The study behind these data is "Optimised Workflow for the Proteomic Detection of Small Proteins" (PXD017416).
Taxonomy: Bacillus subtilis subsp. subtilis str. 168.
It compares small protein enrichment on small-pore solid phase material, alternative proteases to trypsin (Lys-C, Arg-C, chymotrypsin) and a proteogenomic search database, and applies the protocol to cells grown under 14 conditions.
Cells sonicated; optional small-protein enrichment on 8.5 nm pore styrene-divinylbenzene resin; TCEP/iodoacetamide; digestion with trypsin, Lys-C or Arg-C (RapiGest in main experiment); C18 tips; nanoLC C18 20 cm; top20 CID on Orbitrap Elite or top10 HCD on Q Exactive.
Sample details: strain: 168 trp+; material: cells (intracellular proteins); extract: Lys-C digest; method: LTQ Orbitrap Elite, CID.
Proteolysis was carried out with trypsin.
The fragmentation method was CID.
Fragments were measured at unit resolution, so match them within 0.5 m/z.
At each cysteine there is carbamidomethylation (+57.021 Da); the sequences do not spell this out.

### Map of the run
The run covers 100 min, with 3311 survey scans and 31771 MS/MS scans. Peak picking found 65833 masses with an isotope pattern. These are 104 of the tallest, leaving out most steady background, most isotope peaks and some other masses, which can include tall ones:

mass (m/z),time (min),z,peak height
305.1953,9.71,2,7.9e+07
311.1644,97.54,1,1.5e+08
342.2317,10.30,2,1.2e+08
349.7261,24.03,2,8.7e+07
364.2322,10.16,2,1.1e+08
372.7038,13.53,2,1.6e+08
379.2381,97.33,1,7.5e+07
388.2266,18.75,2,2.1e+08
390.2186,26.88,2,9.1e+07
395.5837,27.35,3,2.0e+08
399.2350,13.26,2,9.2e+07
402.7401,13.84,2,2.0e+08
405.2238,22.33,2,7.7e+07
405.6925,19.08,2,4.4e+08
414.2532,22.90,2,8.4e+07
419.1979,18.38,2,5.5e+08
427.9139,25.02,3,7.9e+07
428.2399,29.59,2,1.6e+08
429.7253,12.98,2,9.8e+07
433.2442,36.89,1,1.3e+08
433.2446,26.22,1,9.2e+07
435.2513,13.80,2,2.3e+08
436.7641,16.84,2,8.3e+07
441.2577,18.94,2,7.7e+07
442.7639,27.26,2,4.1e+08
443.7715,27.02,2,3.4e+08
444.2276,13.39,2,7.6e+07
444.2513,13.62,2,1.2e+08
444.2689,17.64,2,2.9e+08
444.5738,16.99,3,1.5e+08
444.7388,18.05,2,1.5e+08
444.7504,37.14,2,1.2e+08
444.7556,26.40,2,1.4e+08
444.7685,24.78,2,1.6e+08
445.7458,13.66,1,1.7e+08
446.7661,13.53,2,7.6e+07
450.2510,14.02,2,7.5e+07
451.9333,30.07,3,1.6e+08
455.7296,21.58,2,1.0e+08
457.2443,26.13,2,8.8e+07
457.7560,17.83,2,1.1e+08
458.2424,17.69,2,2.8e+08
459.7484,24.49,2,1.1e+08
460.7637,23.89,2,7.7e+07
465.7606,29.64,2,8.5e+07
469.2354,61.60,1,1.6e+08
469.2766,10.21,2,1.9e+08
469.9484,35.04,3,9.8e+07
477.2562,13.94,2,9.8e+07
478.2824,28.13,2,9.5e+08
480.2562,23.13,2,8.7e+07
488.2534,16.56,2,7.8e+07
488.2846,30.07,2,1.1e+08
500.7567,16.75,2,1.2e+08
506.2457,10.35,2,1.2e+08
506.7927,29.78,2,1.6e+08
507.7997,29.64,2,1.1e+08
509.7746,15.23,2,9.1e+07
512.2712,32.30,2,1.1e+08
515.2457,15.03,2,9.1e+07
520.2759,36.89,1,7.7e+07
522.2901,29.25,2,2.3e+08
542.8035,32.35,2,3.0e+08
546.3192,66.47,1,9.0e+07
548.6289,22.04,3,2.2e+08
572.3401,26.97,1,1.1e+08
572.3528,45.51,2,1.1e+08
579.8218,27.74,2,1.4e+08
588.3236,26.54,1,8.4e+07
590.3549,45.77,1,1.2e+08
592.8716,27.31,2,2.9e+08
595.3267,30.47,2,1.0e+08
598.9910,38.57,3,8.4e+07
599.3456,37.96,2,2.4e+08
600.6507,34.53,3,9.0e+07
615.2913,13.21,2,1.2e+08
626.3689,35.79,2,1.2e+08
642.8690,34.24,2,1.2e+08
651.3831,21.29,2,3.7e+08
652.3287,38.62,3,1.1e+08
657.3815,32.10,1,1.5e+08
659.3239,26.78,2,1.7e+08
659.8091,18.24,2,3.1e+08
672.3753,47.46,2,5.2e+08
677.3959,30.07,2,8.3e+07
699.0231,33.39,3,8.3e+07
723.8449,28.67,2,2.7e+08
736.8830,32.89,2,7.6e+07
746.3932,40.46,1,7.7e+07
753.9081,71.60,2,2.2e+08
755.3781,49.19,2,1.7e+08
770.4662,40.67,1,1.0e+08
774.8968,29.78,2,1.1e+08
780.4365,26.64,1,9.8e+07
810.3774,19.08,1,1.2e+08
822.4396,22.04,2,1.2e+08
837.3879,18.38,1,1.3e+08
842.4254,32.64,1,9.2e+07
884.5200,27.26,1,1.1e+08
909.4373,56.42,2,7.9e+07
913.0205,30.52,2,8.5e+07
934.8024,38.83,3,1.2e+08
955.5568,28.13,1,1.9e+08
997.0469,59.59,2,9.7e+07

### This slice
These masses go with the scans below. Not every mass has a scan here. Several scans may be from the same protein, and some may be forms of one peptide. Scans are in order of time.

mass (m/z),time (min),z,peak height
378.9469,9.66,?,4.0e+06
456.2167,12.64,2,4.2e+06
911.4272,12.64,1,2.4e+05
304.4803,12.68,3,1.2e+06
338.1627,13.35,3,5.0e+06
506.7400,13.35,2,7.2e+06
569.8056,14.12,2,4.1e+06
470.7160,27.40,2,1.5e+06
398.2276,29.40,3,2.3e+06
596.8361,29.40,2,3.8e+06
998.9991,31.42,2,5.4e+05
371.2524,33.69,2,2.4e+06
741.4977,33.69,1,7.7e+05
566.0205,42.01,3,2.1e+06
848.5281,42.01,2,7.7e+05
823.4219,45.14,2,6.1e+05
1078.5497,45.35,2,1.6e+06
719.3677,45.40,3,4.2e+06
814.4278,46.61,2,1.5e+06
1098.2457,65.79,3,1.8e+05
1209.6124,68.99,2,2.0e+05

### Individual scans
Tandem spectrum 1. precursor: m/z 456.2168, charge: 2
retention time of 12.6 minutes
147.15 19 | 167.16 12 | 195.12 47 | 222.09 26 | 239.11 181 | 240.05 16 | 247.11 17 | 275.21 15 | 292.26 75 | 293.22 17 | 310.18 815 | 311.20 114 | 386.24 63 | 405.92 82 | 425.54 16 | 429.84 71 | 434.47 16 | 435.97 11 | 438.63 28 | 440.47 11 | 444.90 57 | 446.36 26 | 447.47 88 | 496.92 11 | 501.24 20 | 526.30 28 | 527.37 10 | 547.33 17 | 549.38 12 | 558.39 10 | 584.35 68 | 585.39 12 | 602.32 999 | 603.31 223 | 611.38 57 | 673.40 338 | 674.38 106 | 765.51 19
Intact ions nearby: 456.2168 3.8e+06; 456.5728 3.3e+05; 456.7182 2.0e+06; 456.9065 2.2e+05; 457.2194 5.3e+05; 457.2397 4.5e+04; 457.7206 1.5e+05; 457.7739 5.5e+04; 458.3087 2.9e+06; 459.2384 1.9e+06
What it could be:
- THFTDYK [0.99]
Protein: Pyridoxal 5'-phosphate synthase subunit PdxS (pdxS, P37527)
Peak identities: 147.15 -> y1; 222.09 -> b2-NH3; 239.11 -> b2; 292.26 -> y2-H2O; 310.18 -> y2; 386.24 -> b3; 405.92 -> y6^2+; 447.47 -> precursor-H2O^2+; 526.30 -> y4; 527.37 -> y4 M+1; 584.35 -> b5-H2O; 585.39 -> b5-H2O M+1; 602.32 -> b5; 603.31 -> b5 M+1; 673.40 -> y5; 674.38 -> y5 M+1

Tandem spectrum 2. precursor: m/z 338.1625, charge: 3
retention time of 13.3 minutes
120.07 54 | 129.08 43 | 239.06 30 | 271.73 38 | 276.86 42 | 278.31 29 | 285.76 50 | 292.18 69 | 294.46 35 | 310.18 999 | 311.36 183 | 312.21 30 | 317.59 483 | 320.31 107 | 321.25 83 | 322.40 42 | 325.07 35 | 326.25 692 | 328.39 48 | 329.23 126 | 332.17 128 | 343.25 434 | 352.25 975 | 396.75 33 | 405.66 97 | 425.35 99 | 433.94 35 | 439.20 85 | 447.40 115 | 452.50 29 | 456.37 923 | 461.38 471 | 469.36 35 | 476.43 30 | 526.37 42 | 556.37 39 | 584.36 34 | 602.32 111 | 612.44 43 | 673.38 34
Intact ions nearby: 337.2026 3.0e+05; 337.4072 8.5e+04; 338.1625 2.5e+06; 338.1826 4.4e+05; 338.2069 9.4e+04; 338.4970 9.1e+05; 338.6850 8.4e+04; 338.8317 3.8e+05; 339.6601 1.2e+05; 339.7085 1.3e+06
Against scan 1, this peptide measures about 101.05 Da heavier. Recurring here: that scan's y2, y4, y5 and y6^2+.
What it could be:
- TTHFTDYK [0.99]
Protein: Pyridoxal 5'-phosphate synthase subunit PdxS (pdxS, P37527)
Peak identities: 120.07 -> imm(F); 129.08 -> y1-H2O; 292.18 -> y2-H2O; 310.18 -> y2; 332.17 -> precursor-H2O^3+; 343.25 -> b6-H2O^2+; 352.25 -> b6^2+; 405.66 -> y6^2+; 425.35 -> y3; 433.94 -> b7^2+; 447.40 -> y7-H2O^2+; 456.37 -> y7^2+; 526.37 -> y4; 673.38 -> y5

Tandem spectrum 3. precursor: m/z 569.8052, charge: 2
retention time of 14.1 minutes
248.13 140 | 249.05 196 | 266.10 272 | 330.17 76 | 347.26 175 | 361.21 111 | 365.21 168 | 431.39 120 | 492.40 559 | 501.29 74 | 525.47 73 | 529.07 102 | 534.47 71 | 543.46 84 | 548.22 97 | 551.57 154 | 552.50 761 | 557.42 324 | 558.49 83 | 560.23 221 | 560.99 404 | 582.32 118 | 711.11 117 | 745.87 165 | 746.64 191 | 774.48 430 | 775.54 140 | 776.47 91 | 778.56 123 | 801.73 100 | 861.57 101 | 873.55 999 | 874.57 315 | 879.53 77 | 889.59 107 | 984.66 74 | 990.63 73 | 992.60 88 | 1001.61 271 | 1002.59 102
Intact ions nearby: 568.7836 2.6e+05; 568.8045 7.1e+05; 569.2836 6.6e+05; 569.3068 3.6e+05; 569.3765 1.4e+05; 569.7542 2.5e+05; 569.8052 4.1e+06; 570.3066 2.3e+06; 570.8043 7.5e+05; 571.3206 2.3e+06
What it could be:
- HQVGCPVTIK [0.99]
Protein: Homoserine dehydrogenase (hom, P19582)
Peak identities: 248.13 -> b2-H2O; 249.05 -> b2-NH3; 266.10 -> b2; 347.26 -> b3-H2O; 361.21 -> y3; 365.21 -> b3; 492.40 -> y9-H2O^2+; 501.29 -> y9^2+; 557.42 -> y5; 558.49 -> y5 M+1; 560.99 -> precursor-H2O^2+; 582.32 -> b5; 774.48 -> y7; 775.54 -> y7 M+1; 778.56 -> b7; 873.55 -> y8; 874.57 -> y8 M+1; 879.53 -> b8; 984.66 -> y9-NH3; 992.60 -> b9; 1001.61 -> y9; 1002.59 -> y9 M+1

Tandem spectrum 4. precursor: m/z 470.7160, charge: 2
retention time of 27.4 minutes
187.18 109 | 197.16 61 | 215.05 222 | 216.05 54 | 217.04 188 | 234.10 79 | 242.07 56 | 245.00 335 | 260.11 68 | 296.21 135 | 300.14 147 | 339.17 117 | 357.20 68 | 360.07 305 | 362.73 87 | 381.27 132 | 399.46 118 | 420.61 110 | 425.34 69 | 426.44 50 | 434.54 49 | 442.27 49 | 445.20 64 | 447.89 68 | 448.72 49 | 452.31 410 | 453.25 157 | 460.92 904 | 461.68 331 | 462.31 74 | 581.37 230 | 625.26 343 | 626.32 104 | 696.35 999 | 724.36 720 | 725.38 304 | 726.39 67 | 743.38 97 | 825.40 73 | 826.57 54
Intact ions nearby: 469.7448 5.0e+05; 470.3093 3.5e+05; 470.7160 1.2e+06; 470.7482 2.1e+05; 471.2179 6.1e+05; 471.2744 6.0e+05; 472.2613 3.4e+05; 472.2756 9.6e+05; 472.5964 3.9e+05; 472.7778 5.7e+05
What it could be:
- DEDISFSK [0.99]
Protein: Homoserine dehydrogenase (hom, P19582)
Peak identities: 217.04 -> a2; 234.10 -> y2; 245.00 -> b2; 360.07 -> b3; 381.27 -> y3; 445.20 -> a4; 581.37 -> y5; 696.35 -> y6; 825.40 -> y7

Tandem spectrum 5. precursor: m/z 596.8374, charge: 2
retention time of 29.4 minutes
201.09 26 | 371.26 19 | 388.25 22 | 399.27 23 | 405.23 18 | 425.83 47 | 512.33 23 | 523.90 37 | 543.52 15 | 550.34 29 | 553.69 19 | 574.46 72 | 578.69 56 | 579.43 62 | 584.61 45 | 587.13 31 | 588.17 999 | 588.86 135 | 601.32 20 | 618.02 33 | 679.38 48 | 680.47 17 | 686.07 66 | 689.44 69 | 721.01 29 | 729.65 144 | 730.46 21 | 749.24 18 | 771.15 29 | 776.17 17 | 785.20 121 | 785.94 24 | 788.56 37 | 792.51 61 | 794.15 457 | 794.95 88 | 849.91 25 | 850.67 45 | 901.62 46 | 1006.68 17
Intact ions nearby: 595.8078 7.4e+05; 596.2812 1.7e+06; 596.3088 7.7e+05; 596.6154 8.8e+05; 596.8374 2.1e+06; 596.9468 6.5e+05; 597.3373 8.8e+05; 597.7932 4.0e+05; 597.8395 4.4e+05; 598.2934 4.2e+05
What it could be:
- QYLVDALRSK [0.99]
Protein: Homoserine dehydrogenase (hom, P19582)
Peak identities: 388.25 -> b3-NH3; 574.46 -> y5; 588.17 -> precursor-H2O^2+; 601.32 -> b5-H2O; 689.44 -> y6; 788.56 -> y7; 901.62 -> y8

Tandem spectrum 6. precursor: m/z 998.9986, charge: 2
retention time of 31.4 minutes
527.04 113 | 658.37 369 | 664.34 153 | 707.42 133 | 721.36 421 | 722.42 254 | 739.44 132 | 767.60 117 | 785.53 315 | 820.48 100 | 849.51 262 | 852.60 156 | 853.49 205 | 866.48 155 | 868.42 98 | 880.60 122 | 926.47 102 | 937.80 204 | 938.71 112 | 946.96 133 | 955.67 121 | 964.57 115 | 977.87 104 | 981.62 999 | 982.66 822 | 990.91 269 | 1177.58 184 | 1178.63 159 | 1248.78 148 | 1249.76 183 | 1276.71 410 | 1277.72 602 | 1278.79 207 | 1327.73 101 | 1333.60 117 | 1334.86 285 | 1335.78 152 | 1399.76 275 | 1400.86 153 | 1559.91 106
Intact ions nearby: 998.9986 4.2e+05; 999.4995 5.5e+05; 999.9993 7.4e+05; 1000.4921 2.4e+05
What it could be:
- NMRLGVTGNSFVGPQYEK [0.60]
Protein: Homoserine dehydrogenase (hom, P19582), if the peptide is right
Peak identities: 664.34 -> y5; 721.36 -> y6; 722.42 -> y6 M+1; 820.48 -> y7; 926.47 -> b9-NH3; 1177.58 -> b11; 1178.63 -> b11 M+1; 1276.71 -> b12; 1333.60 -> b13

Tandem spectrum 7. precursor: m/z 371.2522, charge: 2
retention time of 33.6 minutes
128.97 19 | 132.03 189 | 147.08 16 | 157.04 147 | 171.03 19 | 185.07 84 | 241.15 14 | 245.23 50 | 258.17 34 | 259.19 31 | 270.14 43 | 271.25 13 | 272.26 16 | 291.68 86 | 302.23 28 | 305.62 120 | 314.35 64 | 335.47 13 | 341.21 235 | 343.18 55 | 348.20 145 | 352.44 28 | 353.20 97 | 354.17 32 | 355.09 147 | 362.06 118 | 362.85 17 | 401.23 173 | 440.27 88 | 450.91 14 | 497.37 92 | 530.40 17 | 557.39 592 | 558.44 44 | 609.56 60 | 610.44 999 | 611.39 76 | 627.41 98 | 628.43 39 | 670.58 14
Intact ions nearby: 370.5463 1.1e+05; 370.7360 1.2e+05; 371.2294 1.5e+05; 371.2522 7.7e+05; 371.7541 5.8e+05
What it could be:
- AIRVGLL [0.99]
Protein: Homoserine dehydrogenase (hom, P19582)
Peak identities: 132.03 -> y1; 157.04 -> a2; 185.07 -> b2; 245.23 -> y2; 302.23 -> y3; 341.21 -> b3; 362.06 -> precursor-H2O^2+; 401.23 -> y4; 440.27 -> b4; 497.37 -> b5; 557.39 -> y5; 558.44 -> y5 M+1; 610.44 -> b6; 611.39 -> b6 M+1

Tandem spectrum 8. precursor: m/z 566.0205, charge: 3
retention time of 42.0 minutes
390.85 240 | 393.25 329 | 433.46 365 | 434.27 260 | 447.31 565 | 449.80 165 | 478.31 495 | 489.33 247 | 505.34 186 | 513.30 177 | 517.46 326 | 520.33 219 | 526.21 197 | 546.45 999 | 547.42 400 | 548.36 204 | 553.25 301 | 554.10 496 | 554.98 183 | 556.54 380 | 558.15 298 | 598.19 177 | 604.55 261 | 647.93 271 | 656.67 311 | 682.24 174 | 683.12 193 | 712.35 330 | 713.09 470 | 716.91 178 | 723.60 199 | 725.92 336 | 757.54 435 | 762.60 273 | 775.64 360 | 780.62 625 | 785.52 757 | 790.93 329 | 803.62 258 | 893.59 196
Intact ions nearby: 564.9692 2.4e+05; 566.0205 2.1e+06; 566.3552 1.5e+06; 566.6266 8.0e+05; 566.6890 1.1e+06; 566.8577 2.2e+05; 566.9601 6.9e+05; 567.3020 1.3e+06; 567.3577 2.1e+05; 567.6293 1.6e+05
What it could be:
- AIRVGLLGLGTVGSGVVK [0.99]
Protein: Homoserine dehydrogenase (hom, P19582)
Peak identities: 390.85 -> b8^2+; 447.31 -> b9^2+; 489.33 -> y5; 546.45 -> y6; 547.42 -> y6 M+1; 604.55 -> b13^2+; 647.93 -> b14^2+; 723.60 -> b7; 725.92 -> b16^2+; 762.60 -> b8-H2O; 775.64 -> b17^2+; 780.62 -> b8; 803.62 -> y9; 893.59 -> b9

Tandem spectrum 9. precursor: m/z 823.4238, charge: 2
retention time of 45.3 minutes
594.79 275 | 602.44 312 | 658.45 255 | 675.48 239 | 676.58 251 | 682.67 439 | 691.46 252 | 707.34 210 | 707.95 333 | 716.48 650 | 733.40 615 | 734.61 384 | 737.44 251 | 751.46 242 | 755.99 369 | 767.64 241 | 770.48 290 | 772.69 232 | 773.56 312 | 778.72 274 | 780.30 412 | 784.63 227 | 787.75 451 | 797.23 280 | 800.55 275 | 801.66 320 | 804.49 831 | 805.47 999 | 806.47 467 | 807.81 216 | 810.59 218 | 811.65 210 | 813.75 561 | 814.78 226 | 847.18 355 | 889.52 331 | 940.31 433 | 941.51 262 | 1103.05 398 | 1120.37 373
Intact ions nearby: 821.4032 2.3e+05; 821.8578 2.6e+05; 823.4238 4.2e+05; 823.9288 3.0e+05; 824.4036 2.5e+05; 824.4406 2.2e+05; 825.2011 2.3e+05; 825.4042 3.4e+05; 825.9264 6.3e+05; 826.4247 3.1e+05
What it could be:
- TIQDAIDRLTEGADK [0.90]
Protein: Uncharacterized protein YhgE (yhgE, P32399)
Peak identities: 594.79 -> y11^2+; 716.48 -> y13^2+; 733.40 -> y7; 889.52 -> y8

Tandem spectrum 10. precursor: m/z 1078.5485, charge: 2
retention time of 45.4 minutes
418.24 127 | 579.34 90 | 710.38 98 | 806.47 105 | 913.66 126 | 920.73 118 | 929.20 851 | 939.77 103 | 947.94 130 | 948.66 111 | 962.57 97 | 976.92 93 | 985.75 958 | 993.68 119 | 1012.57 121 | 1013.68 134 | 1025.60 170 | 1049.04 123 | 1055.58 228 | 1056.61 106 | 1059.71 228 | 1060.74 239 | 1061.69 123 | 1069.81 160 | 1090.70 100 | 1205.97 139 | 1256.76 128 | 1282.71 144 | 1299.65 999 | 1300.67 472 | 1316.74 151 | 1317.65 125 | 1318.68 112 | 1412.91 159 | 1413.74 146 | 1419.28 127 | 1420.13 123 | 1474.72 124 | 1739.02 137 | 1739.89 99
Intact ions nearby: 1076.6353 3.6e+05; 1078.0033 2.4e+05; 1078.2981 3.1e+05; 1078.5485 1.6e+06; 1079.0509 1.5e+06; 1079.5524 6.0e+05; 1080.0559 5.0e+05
What it could be:
- GIEISNLLPEQRMQERGW [0.99]
Protein: Pyridoxal 5'-phosphate synthase subunit PdxS (pdxS, P37527)
Peak identities: 418.24 -> y3; 710.38 -> b7-NH3; 806.47 -> y6; 929.20 -> y15^2+; 962.57 -> y7; 993.68 -> y16^2+; 1069.81 -> precursor-H2O^2+; 1090.70 -> y8; 1299.65 -> y10-NH3; 1300.67 -> y10-NH3 M+1; 1316.74 -> y10; 1317.65 -> y10 M+1; 1739.02 -> b15; 1739.89 -> b15 M+1

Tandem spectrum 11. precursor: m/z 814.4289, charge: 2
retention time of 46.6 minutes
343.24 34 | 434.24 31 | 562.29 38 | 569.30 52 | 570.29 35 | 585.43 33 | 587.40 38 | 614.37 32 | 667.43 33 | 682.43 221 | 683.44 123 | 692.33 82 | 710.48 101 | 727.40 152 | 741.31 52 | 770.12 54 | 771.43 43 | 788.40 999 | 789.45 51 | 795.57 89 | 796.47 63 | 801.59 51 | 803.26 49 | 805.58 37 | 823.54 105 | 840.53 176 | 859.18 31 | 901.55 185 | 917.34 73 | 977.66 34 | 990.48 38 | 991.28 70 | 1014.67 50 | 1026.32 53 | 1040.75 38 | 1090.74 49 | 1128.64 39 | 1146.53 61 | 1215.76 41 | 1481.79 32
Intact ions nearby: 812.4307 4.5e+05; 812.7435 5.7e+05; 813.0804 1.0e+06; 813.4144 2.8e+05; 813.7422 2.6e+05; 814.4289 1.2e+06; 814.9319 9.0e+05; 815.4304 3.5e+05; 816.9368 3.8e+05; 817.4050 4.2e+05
Relative to scan 10, the neutral mass is about 528.24 Da lighter. Shifted by that mass: scan 10's y7 to 434.24 (y3 here), y8 to 562.29 (y4 here), y10 to 788.40 (y6 here).
What it could be:
- GIEISNLLPEQRMQ [0.99]
Protein: Pyridoxal 5'-phosphate synthase subunit PdxS (pdxS, P37527)
Peak identities: 434.24 -> y3; 562.29 -> y4; 614.37 -> b6; 710.48 -> b7-NH3; 727.40 -> b7; 771.43 -> y6-NH3; 788.40 -> y6; 789.45 -> y6 M+1; 805.58 -> precursor-H2O^2+; 823.54 -> b8-NH3; 840.53 -> b8; 901.55 -> y7; 1014.67 -> y8; 1128.64 -> y9; 1215.76 -> y10; 1481.79 -> b13

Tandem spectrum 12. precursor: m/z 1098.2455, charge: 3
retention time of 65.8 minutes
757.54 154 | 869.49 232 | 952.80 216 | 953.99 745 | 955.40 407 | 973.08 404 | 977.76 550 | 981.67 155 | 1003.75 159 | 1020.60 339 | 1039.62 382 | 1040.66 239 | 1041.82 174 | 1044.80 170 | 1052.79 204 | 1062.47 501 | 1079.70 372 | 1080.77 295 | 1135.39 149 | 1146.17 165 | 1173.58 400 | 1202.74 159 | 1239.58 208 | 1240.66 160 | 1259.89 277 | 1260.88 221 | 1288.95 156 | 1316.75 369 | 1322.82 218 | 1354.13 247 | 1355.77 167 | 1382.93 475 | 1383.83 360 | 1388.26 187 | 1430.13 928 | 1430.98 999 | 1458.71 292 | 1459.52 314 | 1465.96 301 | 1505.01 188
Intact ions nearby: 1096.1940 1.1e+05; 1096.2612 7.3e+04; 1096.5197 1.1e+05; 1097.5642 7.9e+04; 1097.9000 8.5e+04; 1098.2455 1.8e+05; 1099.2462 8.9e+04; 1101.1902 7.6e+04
What it could be:
- KLPQVDAPDFDQ(deam)ILSQLPTADQ(deam)LPDIATIK [0.15]
- KLPQ(deam)VDAPDFDQILSQLPTADQ(deam)LPDIATIK [0.15]
- KLPQVDAPDFDQ(deam)ILSQLPTADQLPDIATIK selected as M+1 [0.10]
- KLPQVDAPDFDQILSQ(deam)LPTADQ(deam)LPDIATIK [0.05]
Protein: Uncharacterized protein YhgE (yhgE, P32399), if the peptide is right
Peak identities, assuming the first: 757.54 -> y7; 955.40 -> b17^2+; 1259.89 -> b23-H2O^2+

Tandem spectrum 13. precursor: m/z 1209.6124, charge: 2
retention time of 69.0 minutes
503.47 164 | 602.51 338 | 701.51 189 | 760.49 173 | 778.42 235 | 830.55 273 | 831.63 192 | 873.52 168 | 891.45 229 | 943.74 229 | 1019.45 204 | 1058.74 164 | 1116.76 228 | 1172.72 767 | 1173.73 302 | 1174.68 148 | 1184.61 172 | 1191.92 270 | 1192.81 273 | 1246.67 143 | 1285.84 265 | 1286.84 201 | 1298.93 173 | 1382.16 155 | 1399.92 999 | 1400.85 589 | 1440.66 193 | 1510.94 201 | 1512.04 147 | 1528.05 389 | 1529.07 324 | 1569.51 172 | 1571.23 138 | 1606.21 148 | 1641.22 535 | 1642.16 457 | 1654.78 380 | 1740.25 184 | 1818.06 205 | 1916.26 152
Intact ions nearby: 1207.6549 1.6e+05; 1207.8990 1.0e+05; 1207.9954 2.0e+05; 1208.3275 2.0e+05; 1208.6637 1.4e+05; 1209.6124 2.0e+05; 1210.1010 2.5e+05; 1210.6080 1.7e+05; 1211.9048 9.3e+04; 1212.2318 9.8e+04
What it could be:
- EADFSDILQNLNDLEVVQEVK [0.90]
Protein: Homoserine dehydrogenase (hom, P19582)
Peak identities: 503.47 -> y4; 602.51 -> y5; 701.51 -> y6; 760.49 -> b7-H2O; 778.42 -> b7; 830.55 -> y7; 873.52 -> b8-H2O; 891.45 -> b8; 943.74 -> y8; 1019.45 -> b9; 1058.74 -> y9; 1172.72 -> y10; 1173.73 -> y10 M+1; 1246.67 -> b11; 1285.84 -> y11; 1286.84 -> y11 M+1; 1399.92 -> y12; 1400.85 -> y12 M+1; 1510.94 -> y13-NH3; 1512.04 -> y13-NH3 M+1; 1528.05 -> y13; 1529.07 -> y13 M+1; 1641.22 -> y14; 1642.16 -> y14 M+1; 1916.26 -> b17

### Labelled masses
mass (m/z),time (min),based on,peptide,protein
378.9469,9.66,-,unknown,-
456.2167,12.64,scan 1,THFTDYK,pdxS
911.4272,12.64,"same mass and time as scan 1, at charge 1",THFTDYK,pdxS
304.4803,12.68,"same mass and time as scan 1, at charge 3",THFTDYK,pdxS
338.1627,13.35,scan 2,TTHFTDYK,pdxS
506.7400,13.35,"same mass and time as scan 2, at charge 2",TTHFTDYK,pdxS
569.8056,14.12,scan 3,HQVGCPVTIK,hom
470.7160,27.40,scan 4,DEDISFSK,hom
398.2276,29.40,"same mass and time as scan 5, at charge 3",QYLVDALRSK,hom
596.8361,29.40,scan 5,QYLVDALRSK,hom
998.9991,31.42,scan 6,NMRLGVTGNSFVGPQYEK (uncertain),"hom, if the peptide is right"
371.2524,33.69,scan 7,AIRVGLL,hom
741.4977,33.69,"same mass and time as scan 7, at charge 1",AIRVGLL,hom
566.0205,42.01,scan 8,AIRVGLLGLGTVGSGVVK,hom
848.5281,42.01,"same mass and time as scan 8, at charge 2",AIRVGLLGLGTVGSGVVK,hom
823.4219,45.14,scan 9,TIQDAIDRLTEGADK,yhgE
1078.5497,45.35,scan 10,GIEISNLLPEQRMQERGW,pdxS
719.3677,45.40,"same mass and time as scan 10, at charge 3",GIEISNLLPEQRMQERGW,pdxS
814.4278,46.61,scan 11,GIEISNLLPEQRMQ,pdxS
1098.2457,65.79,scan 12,KLPQVDAPDFDQ(deam)ILSQLPTADQ(deam)LPDIATIK (only a guess),"yhgE, if the peptide is right"
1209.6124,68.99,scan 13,EADFSDILQNLNDLEVVQEVK,hom

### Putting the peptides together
- Scans 1, 2, 10 and 11: 4 peptides of Pyridoxal 5'-phosphate synthase subunit PdxS (pdxS, P37527). These scans cover residues 255-262 and 277-294 of its 294 residues.
- Scans 3, 4, 5, 7, 8 and 13: 6 peptides of Homoserine dehydrogenase (hom, P19582). These scans cover residues 3-20, 31-40, 88-97, 233-240 and 402-422 of its 433 residues. Scan 6 may belong here too.